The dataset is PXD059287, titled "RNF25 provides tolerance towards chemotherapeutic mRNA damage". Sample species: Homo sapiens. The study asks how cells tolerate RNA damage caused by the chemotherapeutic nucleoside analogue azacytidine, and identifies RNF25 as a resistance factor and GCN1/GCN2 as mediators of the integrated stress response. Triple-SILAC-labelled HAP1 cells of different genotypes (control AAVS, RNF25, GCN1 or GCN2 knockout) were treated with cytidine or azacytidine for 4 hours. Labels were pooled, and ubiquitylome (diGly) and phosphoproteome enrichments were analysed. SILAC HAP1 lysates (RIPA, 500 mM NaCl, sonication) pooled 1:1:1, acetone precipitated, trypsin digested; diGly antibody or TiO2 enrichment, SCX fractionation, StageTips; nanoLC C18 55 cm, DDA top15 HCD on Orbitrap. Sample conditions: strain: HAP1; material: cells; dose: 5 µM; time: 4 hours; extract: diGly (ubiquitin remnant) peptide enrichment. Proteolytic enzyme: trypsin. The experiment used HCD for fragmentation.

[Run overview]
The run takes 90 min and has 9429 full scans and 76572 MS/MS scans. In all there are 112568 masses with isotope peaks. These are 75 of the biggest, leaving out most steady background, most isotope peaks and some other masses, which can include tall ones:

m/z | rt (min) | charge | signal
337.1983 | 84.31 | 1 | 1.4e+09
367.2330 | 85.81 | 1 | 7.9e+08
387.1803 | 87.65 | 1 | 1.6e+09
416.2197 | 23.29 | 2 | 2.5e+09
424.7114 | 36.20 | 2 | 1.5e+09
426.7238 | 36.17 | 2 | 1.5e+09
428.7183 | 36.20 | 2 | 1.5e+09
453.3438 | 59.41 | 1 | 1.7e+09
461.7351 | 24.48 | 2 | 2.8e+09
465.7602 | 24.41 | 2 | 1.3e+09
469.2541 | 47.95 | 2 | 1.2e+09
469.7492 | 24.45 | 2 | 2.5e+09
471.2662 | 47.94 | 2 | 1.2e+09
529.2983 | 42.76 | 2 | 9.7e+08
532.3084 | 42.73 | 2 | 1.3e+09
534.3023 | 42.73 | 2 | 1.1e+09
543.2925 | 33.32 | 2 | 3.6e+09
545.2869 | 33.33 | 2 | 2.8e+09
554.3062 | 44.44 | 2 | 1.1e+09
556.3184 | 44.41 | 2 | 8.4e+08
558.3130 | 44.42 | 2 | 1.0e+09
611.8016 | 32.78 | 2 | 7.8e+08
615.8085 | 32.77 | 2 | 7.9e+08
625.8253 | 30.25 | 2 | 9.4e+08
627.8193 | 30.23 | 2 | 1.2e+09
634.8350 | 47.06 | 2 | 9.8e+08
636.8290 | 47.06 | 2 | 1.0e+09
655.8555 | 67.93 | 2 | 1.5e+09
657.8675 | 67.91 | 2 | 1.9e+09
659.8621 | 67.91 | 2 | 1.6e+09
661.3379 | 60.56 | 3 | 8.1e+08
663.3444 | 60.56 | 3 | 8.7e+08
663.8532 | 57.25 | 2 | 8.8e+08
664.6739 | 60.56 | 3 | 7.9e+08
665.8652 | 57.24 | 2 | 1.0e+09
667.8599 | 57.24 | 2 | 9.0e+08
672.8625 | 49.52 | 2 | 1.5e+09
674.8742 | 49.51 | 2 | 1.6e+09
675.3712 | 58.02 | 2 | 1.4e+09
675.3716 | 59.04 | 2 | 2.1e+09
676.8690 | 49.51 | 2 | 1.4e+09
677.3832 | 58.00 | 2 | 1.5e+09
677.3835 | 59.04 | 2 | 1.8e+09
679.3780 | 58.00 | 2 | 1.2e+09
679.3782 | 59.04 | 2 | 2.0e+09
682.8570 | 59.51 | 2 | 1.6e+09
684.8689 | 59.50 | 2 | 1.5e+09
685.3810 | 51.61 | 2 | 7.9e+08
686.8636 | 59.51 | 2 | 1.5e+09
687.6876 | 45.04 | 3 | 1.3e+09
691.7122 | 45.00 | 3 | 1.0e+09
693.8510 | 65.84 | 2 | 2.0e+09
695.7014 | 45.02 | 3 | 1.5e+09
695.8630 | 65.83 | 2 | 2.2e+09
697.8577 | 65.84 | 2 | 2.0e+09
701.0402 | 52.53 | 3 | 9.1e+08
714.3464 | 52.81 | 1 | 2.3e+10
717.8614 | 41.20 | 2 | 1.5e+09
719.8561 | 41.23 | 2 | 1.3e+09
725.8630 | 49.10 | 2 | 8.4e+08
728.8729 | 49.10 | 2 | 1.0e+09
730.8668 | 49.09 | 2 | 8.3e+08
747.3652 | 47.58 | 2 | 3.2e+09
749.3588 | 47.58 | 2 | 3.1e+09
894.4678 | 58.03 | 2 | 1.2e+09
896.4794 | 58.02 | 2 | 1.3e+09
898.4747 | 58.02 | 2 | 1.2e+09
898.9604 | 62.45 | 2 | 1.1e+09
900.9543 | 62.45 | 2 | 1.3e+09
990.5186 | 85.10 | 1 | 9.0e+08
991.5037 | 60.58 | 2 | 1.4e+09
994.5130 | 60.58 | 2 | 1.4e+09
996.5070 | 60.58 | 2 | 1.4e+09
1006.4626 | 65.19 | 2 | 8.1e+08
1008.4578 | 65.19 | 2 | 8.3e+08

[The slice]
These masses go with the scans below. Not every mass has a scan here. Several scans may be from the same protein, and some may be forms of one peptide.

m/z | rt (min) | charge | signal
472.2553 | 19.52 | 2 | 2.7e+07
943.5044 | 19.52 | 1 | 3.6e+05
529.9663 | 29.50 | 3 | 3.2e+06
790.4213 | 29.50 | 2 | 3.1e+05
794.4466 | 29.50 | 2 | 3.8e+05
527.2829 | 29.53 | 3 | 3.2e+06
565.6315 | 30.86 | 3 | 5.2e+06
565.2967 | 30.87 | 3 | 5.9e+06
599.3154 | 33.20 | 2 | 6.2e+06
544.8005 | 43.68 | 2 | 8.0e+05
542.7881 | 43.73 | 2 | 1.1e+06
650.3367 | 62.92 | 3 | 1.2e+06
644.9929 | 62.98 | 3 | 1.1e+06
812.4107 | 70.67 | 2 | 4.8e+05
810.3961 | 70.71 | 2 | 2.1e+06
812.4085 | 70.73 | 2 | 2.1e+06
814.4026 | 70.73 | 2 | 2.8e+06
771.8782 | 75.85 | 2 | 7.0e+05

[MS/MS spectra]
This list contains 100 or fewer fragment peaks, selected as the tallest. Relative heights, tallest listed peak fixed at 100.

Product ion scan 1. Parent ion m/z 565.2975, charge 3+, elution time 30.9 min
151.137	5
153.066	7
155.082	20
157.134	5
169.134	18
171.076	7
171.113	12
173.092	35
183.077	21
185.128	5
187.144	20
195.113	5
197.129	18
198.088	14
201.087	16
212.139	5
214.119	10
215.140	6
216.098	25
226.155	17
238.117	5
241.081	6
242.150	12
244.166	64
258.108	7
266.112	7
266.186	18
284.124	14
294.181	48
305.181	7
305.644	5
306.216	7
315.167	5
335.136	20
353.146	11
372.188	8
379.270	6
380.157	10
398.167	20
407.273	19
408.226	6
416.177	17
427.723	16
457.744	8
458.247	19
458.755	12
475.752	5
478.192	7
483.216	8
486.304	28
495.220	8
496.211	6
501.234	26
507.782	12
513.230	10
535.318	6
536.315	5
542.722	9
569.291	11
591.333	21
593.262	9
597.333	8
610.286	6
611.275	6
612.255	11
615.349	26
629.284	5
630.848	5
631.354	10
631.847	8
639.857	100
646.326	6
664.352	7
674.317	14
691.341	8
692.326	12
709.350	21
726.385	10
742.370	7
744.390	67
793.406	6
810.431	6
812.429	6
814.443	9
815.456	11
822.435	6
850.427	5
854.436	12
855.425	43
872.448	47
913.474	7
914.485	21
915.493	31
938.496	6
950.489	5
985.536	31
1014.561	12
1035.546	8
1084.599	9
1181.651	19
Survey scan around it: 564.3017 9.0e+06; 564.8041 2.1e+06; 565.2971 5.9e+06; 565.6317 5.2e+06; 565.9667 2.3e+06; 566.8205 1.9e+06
Ion assignments:
mz,ion
169.134,int PV-CO
173.092,a2
183.077,b2-H2O
195.113,int PP
197.129,int PV
198.088,int TN-H2O
201.087,b2
216.098,int TN
226.155,y2-H2O
242.150,int IQ
244.166,y2
258.108,int QE
284.124,b3-H2O
294.181,int PPV
372.188,int EK[GG]
398.167,b4-H2O
408.226,int NPPV
416.177,b4
427.723,y6-H2O²⁺
483.216,int EEK[GG]-H2O
486.304,y3
495.220,b5-H2O
501.234,int EEK[GG]
513.230,b5
591.333,y9²⁺
593.262,b6-NH3
597.333,y4-H2O
610.286,b6
615.349,y4
630.848,y10-H2O²⁺
639.857,y10²⁺
691.341,b7-H2O
692.326,b7-NH3
709.350,b7
726.385,y5-H2O
744.390,y5
822.435,b8
854.436,y6-H2O
855.425,y6-NH3
872.448,y6
950.489,b9
985.536,y7
1084.599,y8
1181.651,y9
Peptide matches:
- EATNPPVIQEEK[GG]PK [99%]

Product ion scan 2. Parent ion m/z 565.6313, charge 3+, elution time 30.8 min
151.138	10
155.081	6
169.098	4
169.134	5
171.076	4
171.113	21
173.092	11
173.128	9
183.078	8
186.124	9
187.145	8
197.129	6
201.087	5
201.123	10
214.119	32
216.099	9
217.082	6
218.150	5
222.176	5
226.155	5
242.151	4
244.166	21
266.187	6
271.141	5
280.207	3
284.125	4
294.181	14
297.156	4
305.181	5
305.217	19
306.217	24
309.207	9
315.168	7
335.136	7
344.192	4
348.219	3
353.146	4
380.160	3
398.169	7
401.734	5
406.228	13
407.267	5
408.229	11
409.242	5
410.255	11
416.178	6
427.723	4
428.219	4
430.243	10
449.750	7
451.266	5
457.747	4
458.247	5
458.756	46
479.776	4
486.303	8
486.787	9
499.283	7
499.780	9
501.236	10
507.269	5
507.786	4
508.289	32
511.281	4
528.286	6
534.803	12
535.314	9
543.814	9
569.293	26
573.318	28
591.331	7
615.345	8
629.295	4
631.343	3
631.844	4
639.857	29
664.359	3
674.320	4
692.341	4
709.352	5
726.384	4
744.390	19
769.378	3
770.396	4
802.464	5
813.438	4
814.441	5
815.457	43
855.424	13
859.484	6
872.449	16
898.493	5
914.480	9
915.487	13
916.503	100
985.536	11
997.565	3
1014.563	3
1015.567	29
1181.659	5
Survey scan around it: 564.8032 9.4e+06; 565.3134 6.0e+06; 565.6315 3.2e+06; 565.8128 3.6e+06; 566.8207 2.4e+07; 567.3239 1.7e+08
Ion assignments:
mz,ion
173.092,a2
183.078,b2-H2O
201.087,b2
226.155,y2-H2O
244.166,y2
284.125,b3-H2O
398.169,b4-H2O
416.178,b4
427.723,y6-H2O²⁺
428.219,y6-NH3²⁺
486.303,y3
591.331,y9²⁺
615.345,y4
631.343,y10-NH3²⁺
631.844,y10-NH3²⁺ M+1
639.857,y10²⁺
709.352,b7
726.384,y5-H2O
744.390,y5
855.424,y6-NH3
872.449,y6
985.536,y7
1181.659,y9
Peptide matches:
- EATNPPVIQEEK[GG]PK at M+1 [99%]

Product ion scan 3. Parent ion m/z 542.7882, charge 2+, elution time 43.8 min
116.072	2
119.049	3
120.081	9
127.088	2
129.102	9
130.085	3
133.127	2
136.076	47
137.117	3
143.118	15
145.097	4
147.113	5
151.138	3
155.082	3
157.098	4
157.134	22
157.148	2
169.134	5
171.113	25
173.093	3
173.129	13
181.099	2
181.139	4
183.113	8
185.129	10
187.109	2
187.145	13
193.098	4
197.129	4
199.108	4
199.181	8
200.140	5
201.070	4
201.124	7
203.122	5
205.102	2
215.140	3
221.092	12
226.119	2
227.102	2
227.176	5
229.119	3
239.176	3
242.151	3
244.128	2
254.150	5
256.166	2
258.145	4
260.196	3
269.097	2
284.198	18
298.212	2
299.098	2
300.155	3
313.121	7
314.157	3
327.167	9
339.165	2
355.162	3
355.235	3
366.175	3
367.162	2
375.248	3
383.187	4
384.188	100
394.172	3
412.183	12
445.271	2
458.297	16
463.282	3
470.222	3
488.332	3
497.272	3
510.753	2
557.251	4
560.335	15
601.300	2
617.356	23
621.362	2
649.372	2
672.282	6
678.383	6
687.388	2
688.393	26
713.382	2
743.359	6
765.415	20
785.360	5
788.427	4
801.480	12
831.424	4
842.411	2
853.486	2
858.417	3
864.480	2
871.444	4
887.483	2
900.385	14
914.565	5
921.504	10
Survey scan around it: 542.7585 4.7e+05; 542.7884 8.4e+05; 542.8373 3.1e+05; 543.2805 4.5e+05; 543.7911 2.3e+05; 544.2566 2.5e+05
Ion assignments:
mz,ion
129.102,y1-H2O
130.085,y1-NH3
136.076,imm Y
147.113,y1
193.098,a2
221.092,b2
260.196,y2
458.297,y4
621.362,y5
678.383,y6
765.415,y7
864.480,y8
921.504,y9
Peptide matches:
- YGVSGYPTLK [99%]

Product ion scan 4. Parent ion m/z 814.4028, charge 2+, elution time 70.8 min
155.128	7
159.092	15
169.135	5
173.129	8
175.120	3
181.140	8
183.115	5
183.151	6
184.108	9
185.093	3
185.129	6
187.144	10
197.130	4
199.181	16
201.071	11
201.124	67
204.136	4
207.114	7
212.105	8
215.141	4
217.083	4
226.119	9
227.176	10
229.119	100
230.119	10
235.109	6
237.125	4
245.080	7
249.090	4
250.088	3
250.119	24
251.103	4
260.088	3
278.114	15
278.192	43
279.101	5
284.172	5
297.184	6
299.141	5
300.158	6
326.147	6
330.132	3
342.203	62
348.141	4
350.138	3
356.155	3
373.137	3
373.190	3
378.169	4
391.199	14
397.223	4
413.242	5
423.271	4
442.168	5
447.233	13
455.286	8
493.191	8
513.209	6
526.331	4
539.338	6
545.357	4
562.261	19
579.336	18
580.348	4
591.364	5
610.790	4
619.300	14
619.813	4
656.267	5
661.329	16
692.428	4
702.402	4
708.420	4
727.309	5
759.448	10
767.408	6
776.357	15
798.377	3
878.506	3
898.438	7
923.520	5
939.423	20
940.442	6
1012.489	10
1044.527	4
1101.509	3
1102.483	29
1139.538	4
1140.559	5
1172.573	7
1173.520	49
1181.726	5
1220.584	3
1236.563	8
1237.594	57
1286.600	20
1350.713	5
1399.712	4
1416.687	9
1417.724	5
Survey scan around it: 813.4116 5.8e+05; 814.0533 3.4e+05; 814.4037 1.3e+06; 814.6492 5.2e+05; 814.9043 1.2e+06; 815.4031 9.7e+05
Ion assignments:
mz,ion
155.128,y1
185.129,int IA
199.181,int LL-CO
201.124,a2
207.114,int AY-CO
227.176,int LL
229.119,b2
235.109,int AY
284.172,y2
330.132,int DVD
342.203,b3
378.169,int YDV
447.233,y3
455.286,b4
493.191,int YDVD
562.261,y4
661.329,y5
776.357,y6
939.423,y7
1102.483,y8
1173.520,y9
1286.600,y10
Peptide matches:
- DLLIAYYDVDYEK[Label:13C(6)15N(2)] [99%]

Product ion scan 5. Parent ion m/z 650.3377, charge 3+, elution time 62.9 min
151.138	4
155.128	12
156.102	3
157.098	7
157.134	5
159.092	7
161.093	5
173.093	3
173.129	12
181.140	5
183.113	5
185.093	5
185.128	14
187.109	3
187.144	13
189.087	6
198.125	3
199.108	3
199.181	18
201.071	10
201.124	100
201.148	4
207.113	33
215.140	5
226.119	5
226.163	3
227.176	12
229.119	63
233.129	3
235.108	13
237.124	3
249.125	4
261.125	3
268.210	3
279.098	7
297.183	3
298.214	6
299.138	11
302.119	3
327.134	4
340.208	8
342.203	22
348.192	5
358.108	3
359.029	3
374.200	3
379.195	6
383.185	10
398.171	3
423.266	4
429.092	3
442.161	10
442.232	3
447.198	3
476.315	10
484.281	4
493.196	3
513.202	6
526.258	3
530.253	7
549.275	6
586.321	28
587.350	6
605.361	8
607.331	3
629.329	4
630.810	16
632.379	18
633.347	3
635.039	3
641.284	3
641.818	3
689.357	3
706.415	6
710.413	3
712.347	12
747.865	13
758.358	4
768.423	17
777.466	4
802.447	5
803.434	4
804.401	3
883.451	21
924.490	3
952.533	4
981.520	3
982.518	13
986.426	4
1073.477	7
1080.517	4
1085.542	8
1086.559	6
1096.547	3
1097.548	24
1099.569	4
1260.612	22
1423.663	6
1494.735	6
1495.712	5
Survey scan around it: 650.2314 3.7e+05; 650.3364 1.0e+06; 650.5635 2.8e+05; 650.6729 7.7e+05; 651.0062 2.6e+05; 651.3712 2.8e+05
Compared with scan 4, the neutral mass is about 321.20 Da heavier. Recurring here: scan 4's b2, b3 and y1. Shifted by that mass: that scan's y2 to 605.361 (y5 here), y3 to 768.423 (y6 here), y4 to 883.451 (y7 here), y5 to 982.518 (y8 here), y6 to 1097.548 (y9 here).
Ion assignments:
mz,ion
155.128,y1
157.134,int IA-CO
185.128,int IA
199.181,int LL-CO
201.124,a2
207.113,int AY-CO
226.163,y2
227.176,int LL
229.119,b2
235.108,int AY
279.098,int YD
298.214,int LIA
299.138,int YY-CO
327.134,int YY
340.208,y3
342.203,b3
348.192,int IAY
398.171,int AYY
442.161,int YYD
442.232,y7²⁺
476.315,y4
493.196,int YDVD
513.202,int AYYD
549.275,y9²⁺
587.350,y5-H2O
605.361,y5
630.810,y10²⁺
712.347,y11²⁺
747.865,y12²⁺
768.423,y6
804.401,y13²⁺
883.451,y7
982.518,y8
1080.517,y9-NH3
1097.548,y9
1260.612,y10
1423.663,y11
Peptide matches:
- DLLIAYYDVDYEK[Label:13C(6)15N(2)]NAK[Label:13C(6)15N(2)] [99%]

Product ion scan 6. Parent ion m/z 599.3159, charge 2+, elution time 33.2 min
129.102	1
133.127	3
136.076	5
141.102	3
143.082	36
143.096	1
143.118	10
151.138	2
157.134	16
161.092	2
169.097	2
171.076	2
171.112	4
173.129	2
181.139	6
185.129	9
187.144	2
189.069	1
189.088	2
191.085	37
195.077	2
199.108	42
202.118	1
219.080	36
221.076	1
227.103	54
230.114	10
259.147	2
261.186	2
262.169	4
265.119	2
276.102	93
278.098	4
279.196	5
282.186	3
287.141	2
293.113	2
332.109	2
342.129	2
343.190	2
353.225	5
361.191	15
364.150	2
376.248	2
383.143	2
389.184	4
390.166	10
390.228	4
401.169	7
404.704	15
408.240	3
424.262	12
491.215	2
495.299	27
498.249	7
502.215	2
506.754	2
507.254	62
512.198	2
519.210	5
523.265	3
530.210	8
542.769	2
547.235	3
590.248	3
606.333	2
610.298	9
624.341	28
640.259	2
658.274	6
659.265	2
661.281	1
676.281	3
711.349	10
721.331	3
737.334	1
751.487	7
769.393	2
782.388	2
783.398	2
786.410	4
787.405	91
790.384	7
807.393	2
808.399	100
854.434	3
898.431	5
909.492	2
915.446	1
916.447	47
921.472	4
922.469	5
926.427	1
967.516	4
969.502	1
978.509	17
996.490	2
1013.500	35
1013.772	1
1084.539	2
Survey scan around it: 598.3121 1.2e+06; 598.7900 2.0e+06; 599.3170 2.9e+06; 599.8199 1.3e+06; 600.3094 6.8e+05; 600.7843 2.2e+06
Ion assignments:
mz,ion
136.076,imm Y
157.134,a2
181.139,y1
185.129,b2
353.225,y3
364.150,int YEA
390.166,int PEY
424.262,y4
495.299,y5
498.249,y9-H2O²⁺
507.254,y9²⁺
519.210,int PEYE
542.769,y10²⁺
590.248,int PEYEA
606.333,y6-H2O
624.341,y6
661.281,int PEYEAA
769.393,y7-H2O
787.405,y7
898.431,b9-H2O
916.447,b9
1013.500,y9
1084.539,y10
Peptide matches:
- LAPEYEAAATR[Label:13C(6)] [99%]

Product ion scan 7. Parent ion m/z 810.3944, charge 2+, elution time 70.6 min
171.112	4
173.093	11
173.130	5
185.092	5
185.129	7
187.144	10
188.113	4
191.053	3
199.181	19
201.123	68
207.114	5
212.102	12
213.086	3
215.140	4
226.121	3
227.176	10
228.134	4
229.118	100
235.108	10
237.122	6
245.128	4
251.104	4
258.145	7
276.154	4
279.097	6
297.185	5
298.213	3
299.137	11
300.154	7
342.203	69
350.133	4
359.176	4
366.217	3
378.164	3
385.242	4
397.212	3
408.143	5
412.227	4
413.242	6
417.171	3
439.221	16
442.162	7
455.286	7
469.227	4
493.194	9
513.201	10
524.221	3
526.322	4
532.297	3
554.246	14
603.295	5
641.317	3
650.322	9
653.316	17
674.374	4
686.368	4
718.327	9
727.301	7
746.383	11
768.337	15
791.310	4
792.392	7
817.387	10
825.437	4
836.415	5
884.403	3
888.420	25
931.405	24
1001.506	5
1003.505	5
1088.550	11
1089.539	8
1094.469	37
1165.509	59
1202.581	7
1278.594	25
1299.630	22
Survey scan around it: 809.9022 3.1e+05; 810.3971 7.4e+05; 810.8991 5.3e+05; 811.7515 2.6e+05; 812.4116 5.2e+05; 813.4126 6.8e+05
Compared with scan 4, the neutral mass is about 8.02 Da lighter. Recurring here: scan 4's b2, b3 and b4. Moved by the same mass: that scan's y2 to 276.154, y3 to 439.221, y4 to 554.246, y5 to 653.316, y6 to 768.337.
Ion assignments:
mz,ion
185.129,int IA
199.181,int LL-CO
201.123,a2
207.114,int AY-CO
227.176,int LL
229.118,b2
235.108,int AY
251.104,int YD-CO
258.145,y2-H2O
276.154,y2
279.097,int YD
298.213,int LIA
342.203,b3
378.164,int YDV
408.143,int DYE
439.221,y3
442.162,int YYD
455.286,b4
493.194,int YDVD
513.201,int AYYD
526.322,b5
554.246,y4
653.316,y5
768.337,y6
931.405,y7
1094.469,y8
1165.509,y9
1278.594,y10
Peptide matches:
- DLLIAYYDVDYEK [99%]

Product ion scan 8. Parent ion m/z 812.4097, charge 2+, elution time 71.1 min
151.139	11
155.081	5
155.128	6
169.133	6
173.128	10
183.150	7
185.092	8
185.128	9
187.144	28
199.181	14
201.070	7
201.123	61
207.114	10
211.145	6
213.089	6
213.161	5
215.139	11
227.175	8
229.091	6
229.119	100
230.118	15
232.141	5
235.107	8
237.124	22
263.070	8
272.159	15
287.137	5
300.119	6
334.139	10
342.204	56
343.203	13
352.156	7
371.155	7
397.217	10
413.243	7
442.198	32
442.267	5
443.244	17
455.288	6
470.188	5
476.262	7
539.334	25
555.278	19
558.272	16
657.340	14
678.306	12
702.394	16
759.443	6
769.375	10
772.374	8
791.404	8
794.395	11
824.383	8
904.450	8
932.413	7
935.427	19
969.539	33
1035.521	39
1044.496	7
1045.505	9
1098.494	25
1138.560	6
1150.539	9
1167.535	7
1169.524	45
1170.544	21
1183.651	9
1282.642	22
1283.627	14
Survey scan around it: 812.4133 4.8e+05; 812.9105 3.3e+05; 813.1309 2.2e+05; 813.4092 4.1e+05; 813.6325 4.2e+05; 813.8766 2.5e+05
Relative to scan 7, this peptide measures about 4.03 Da heavier. Recurring here: scan 7's b2, b3 and b4. Shifted by that mass: scan 7's y3 to 443.244, y4 to 558.272, y5 to 657.340, y6 to 772.374, y7 to 935.427.
Ion assignments:
mz,ion
151.139,y1
201.123,a2
229.119,b2
342.204,b3
443.244,y3
455.288,b4
558.272,y4
657.340,y5
772.374,y6
935.427,y7
1098.494,y8
1169.524,y9
Peptide matches:
- DLLIAYYDVDYEK[Label:2H(4)] [99%]

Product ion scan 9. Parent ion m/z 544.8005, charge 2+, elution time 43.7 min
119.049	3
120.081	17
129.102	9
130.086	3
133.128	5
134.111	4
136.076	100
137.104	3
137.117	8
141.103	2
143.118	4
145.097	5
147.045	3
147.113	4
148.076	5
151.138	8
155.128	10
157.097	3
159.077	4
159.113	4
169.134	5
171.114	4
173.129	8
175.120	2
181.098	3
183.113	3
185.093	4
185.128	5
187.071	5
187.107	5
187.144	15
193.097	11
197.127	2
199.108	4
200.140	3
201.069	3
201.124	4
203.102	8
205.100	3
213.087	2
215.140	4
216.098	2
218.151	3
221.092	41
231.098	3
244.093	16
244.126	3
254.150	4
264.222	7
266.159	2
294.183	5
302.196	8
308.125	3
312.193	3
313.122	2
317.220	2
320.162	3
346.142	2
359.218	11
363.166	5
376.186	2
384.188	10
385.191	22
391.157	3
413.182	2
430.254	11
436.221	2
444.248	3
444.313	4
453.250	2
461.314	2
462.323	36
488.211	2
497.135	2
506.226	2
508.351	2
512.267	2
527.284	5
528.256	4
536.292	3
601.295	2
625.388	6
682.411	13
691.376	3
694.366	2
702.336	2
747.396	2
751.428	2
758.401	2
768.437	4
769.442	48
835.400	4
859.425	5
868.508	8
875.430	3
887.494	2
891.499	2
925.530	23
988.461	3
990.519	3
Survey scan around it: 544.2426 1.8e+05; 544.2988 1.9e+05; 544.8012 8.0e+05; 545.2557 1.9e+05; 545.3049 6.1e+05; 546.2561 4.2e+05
Against scan 3, this peptide measures about 4.02 Da heavier. The peaks in common include scan 3's b2. Shifted by that mass: that scan's y1 to 151.138, y2 to 264.222, y4 to 462.323, y5 to 625.388, y6 to 682.411.
Ion assignments:
mz,ion
129.102,int GV-CO
133.128,y1-H2O
134.111,y1-NH3
136.076,imm Y
151.138,y1
157.097,int GV
159.113,int VS-CO
171.114,int PT-CO
181.098,int PT-H2O
187.107,int VS
187.144,int TL-CO
193.097,a2
197.127,int TL-H2O
199.108,int PT
215.140,int TL
221.092,b2
264.222,y2
294.183,int PTL-H2O
308.125,int SGY
312.193,int PTL
320.162,b3
444.313,y4-H2O
462.323,y4
536.292,prec-NH3²⁺
625.388,y5
682.411,y6
751.428,y7-H2O
769.442,y7
868.508,y8
925.530,y9
Peptide matches:
- YGVSGYPTLK[Label:2H(4)] [99%]

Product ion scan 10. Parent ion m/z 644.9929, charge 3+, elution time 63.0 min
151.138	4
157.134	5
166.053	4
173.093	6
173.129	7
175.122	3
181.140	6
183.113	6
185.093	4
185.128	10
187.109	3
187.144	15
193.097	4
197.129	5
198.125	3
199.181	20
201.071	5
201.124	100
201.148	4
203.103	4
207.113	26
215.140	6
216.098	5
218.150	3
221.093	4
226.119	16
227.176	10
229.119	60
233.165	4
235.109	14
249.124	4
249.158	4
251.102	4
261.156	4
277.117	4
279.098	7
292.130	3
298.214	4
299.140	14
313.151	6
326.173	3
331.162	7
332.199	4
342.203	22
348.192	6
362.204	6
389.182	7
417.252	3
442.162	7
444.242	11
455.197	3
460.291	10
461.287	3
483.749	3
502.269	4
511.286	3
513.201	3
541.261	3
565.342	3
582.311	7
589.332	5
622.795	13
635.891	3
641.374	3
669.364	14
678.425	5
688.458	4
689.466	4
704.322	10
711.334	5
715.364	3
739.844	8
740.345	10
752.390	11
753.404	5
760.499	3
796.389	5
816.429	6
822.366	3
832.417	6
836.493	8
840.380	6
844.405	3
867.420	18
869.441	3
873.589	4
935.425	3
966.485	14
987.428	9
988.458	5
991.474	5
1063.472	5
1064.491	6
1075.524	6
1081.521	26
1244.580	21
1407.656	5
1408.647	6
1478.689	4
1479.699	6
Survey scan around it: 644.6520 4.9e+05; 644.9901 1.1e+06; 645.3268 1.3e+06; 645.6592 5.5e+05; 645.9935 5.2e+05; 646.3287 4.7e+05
Against scan 5, this peptide measures about 16.03 Da lighter. The peaks in common include that scan's b2 and b3. Moved by the same mass: scan 5's y4 to 460.291, y5 to 589.332, y6 to 752.390, y7 to 867.420, y8 to 966.485.
Ion assignments:
mz,ion
157.134,int IA-CO
185.128,int IA
199.181,int LL-CO
201.124,a2
207.113,int AY-CO
218.150,y2
227.176,int LL
229.119,b2
235.109,int AY
251.102,int YD-CO
279.098,int YD
298.214,int LIA
332.199,y3
342.203,b3
348.192,int IAY
442.162,int YYD
460.291,y4
483.749,y8²⁺
513.201,int AYYD
541.261,y9²⁺
589.332,y5
622.795,y10²⁺
704.322,y11²⁺
739.844,y12²⁺
740.345,y12²⁺ M+1
752.390,y6
796.389,y13²⁺
844.405,y14-NH3²⁺
867.420,y7
966.485,y8
1064.491,y9-NH3
1081.521,y9
1244.580,y10
1407.656,y11
1478.689,y12
1479.699,y12 M+1
Peptide matches:
- DLLIAYYDVDYEKNAK [99%]
Probably mixed in: TTQIPQYLFEEGYTNK (3+, m/z 644.65): b2 203.103, y2 261.156, b3 331.162, y3 362.204, y6 711.334, b7 832.417, y7 840.380

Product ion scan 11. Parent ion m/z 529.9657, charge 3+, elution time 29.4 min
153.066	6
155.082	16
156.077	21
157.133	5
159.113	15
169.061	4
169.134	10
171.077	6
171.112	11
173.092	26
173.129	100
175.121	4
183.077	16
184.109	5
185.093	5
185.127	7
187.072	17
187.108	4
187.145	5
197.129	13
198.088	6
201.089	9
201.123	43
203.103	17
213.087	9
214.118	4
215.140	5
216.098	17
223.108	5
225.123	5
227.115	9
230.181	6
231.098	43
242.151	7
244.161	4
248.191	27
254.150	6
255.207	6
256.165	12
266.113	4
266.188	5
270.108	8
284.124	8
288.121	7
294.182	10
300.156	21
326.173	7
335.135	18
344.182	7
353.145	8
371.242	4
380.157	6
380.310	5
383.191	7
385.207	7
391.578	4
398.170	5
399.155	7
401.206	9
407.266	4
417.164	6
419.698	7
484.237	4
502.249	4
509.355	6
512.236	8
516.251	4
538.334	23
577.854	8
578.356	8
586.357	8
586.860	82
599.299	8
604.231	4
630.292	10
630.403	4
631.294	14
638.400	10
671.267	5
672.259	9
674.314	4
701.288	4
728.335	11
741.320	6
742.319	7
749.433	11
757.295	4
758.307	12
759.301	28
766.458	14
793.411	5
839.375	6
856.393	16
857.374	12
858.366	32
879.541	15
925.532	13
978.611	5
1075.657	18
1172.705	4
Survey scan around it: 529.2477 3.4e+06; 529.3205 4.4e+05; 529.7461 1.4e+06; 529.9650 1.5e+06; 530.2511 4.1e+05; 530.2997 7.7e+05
Compared with scan 1, the neutral mass is about 106.00 Da lighter. The peaks in common include scan 1's b2. Shifted by that mass: that scan's y3 to 380.310, y4 to 509.355, y5 to 638.400, y6 to 766.458, y7 to 879.541.
Ion assignments:
mz,ion
173.092,a2
183.077,b2-H2O
201.089,b2
230.181,y2-H2O
248.191,y2
284.124,b3-H2O
294.182,int PPV
380.310,y3
398.170,b4-H2O
399.155,b4-NH3
407.266,int PPVI
509.355,y4
538.334,y9²⁺
577.854,y10-H2O²⁺
578.356,y10-NH3²⁺
586.860,y10²⁺
638.400,y5
749.433,y6-NH3
766.458,y6
879.541,y7
978.611,y8
1075.657,y9
1172.705,y10
Peptide matches:
- EATNPPVIQEEK[Label:2H(4)]PK[Label:2H(4)] [99%]

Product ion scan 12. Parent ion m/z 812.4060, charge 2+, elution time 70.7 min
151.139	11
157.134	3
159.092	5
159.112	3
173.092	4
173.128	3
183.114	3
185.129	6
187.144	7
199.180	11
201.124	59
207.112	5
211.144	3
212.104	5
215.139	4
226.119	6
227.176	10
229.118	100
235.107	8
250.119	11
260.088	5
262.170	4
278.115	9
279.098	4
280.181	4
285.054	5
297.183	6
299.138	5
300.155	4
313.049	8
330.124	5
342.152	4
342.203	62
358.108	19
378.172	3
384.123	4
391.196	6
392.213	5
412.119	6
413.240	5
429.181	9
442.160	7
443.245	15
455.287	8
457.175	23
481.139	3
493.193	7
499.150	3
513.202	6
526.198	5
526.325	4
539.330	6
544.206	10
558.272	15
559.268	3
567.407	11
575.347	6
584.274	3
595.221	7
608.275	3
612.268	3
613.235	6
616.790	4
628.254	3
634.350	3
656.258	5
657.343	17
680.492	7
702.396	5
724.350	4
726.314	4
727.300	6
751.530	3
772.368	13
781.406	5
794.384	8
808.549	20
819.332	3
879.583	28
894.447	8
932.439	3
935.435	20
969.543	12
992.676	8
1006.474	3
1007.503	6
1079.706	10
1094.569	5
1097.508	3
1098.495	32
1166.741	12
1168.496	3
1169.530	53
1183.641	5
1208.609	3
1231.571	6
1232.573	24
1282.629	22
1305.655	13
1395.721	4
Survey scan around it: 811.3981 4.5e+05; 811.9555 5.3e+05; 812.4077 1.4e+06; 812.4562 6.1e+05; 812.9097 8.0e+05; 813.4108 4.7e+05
The same precursor as scan 8 and at about the same time. Shared peaks include that scan's y1, y3, y4, y5, y6, y7, y8 and y9.
Ion assignments:
mz,ion
151.139,y1
157.134,int IA-CO
185.129,int IA
199.180,int LL-CO
201.124,a2
207.112,int AY-CO
227.176,int LL
229.118,b2
235.107,int AY
262.170,y2-H2O
279.098,int YD
280.181,y2
342.203,b3
378.172,y6-NH3²⁺
442.160,int YYD
443.245,y3
455.287,b4
493.193,int YDVD
513.202,int AYYD
526.325,b5
558.272,y4
657.343,y5
772.368,y6
935.435,y7
1098.495,y8
1169.530,y9
Peptide matches:
- DLLIAYYDVDYEK[Label:2H(4)] [99%]

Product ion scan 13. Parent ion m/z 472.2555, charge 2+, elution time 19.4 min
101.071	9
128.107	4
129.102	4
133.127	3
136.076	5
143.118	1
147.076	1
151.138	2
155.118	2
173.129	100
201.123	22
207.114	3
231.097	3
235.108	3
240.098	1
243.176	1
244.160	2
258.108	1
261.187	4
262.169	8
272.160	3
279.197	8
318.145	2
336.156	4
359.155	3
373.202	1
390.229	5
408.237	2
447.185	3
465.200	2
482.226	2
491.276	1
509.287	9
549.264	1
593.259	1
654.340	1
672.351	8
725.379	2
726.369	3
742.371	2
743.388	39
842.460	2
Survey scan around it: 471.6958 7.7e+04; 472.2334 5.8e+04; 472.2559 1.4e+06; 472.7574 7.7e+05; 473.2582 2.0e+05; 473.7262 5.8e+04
Ion assignments:
mz,ion
101.071,imm Q
133.127,y1-H2O
136.076,imm Y
151.138,y1
173.129,a2
201.123,b2
207.114,int AY-CO
231.097,int TE
235.108,int AY
240.098,int EQ-H2O
258.108,int EQ
261.187,y2-H2O
262.169,y2-NH3
272.160,b3
279.197,y2
318.145,int AYT-H2O
336.156,int AYT
359.155,int TEQ
390.229,y3-H2O
408.237,y3
465.200,int AYTE
491.276,y4-H2O
509.287,y4
654.340,y5-H2O
672.351,y5
725.379,y6-H2O
743.388,y6
842.460,y7
Peptide matches:
- TVAYTEQK[Label:2H(4)] [99%]

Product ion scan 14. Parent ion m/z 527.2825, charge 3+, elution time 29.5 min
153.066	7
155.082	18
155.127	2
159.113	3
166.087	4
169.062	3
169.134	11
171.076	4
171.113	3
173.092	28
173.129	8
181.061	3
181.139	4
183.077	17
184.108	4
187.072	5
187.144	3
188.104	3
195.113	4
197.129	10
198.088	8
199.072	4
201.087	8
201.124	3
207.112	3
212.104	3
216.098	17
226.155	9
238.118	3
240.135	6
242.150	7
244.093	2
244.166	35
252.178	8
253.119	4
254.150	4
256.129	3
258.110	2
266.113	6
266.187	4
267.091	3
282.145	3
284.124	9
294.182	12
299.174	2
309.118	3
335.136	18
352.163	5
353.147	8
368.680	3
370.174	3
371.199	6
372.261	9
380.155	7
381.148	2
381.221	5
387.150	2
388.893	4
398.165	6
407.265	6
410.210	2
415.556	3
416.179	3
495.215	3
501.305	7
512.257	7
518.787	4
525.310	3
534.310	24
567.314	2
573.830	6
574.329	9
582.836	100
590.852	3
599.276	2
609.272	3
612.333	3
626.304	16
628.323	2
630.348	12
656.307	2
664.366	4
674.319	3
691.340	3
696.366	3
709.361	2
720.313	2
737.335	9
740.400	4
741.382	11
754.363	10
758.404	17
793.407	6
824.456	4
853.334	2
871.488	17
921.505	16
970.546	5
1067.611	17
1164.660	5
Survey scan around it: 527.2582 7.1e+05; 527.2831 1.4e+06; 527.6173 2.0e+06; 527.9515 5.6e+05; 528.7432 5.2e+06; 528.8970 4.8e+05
Compared with scan 11, this peptide measures about 8.05 Da lighter. Shared peaks include that scan's b2. Shifted by that mass: scan 11's y3 to 372.261, y4 to 501.305, y5 to 630.348, y6 to 758.404, y7 to 871.488.
Ion assignments:
mz,ion
169.134,int PV-CO
173.092,a2
183.077,b2-H2O
184.108,int NP-CO
188.104,int TN-CO
195.113,int PP
197.129,int PV
198.088,int TN-H2O
201.087,b2
212.104,int NP
216.098,int TN
226.155,y2-H2O
242.150,y4-H2O²⁺
244.166,y2
258.110,int QE
284.124,b3-H2O
294.182,int PPV
372.261,y3
387.150,int QEE
398.165,b4-H2O
407.265,int PPVI
416.179,b4
495.215,b5-H2O
501.305,y4
525.310,y9-H2O²⁺
534.310,y9²⁺
567.314,int PVIQE
573.830,y10-H2O²⁺
574.329,y10-NH3²⁺
582.836,y10²⁺
612.333,y5-H2O
630.348,y5
664.366,int PPVIQE
691.340,b7-H2O
709.361,b7
740.400,y6-H2O
741.382,y6-NH3
758.404,y6
871.488,y7
970.546,y8
1067.611,y9
1164.660,y10
Peptide matches:
- EATNPPVIQEEKPK [99%]

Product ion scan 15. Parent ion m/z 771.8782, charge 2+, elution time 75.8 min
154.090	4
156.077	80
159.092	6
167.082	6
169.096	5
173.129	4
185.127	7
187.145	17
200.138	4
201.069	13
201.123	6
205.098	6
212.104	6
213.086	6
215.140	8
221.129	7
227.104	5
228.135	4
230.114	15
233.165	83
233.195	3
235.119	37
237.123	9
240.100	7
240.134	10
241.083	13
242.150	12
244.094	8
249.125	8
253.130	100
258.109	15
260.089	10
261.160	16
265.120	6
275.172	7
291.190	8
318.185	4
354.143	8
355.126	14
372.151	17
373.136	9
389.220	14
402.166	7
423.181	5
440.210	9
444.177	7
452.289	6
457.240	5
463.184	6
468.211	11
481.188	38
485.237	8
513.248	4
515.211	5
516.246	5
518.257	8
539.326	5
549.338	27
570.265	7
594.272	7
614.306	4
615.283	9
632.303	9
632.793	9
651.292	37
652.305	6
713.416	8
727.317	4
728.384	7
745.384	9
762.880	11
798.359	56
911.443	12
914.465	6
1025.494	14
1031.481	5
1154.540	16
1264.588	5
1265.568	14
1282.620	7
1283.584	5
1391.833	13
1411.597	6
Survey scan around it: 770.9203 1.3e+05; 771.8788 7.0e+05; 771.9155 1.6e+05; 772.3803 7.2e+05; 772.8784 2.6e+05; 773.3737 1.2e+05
Ion assignments:
mz,ion
156.077,y1
200.138,int NI-CO
205.098,int FG
228.135,int NI
230.114,int QE-CO
233.165,a2
235.119,y2-H2O
240.100,int QE-H2O
242.150,int IQ
244.094,int EN
253.130,y2
258.109,int QE
261.160,b2
354.143,int QEN-H2O
372.151,int QEN
389.220,b3
481.188,y3
485.237,int IQEN
513.248,y8²⁺
518.257,b4
594.272,y4
615.283,b5-NH3
632.303,b5
632.793,y10-H2O²⁺
651.292,y5
745.384,b6
762.880,prec-H2O²⁺
798.359,y6
911.443,y7
1025.494,y8
1154.540,y9
1264.588,y10-H2O
1265.568,y10-NH3
Peptide matches:
- FIQENIFGIC[+125.0477]PH [90%]

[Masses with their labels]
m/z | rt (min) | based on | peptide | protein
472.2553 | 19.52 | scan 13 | TVAYTEQK[Label:2H(4)] | PDIA3
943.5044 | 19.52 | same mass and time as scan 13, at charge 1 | TVAYTEQK[Label:2H(4)] | PDIA3
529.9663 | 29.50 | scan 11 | EATNPPVIQEEK[Label:2H(4)]PK[Label:2H(4)] | PDIA3
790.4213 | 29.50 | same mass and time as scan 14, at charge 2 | EATNPPVIQEEKPK | PDIA3
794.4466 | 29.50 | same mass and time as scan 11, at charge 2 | EATNPPVIQEEK[Label:2H(4)]PK[Label:2H(4)] | PDIA3
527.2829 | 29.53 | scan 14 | EATNPPVIQEEKPK | PDIA3
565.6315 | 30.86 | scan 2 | EATNPPVIQEEK[GG]PK at M+1 | PDIA3
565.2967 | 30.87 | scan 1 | EATNPPVIQEEK[GG]PK | PDIA3
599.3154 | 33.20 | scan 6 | LAPEYEAAATR[Label:13C(6)] | PDIA3
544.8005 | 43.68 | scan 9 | YGVSGYPTLK[Label:2H(4)] | PDIA3
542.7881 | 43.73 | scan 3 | YGVSGYPTLK | PDIA3
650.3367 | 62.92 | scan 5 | DLLIAYYDVDYEK[Label:13C(6)15N(2)]NAK[Label:13C(6)15N(2)] | PDIA3
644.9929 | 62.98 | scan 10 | DLLIAYYDVDYEKNAK | PDIA3
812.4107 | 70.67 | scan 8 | DLLIAYYDVDYEK[Label:2H(4)] | PDIA3
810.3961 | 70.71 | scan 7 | DLLIAYYDVDYEK | PDIA3
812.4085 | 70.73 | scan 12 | DLLIAYYDVDYEK[Label:2H(4)] | PDIA3
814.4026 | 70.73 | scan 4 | DLLIAYYDVDYEK[Label:13C(6)15N(2)] | PDIA3
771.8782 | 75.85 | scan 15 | FIQENIFGIC[+125.0477]PH | PDIA3

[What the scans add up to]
- Scans 1, 2, 3, 4, 5, 6, 7, 8, 9, 10, 11, 12, 13, 14 and 15: 7 peptides of Protein disulfide-isomerase A3 (PDIA3, P30101). These scans cover residues 63-73, 95-104, 219-226, 235-246, 259-274 and 483-496 of its 505 residues.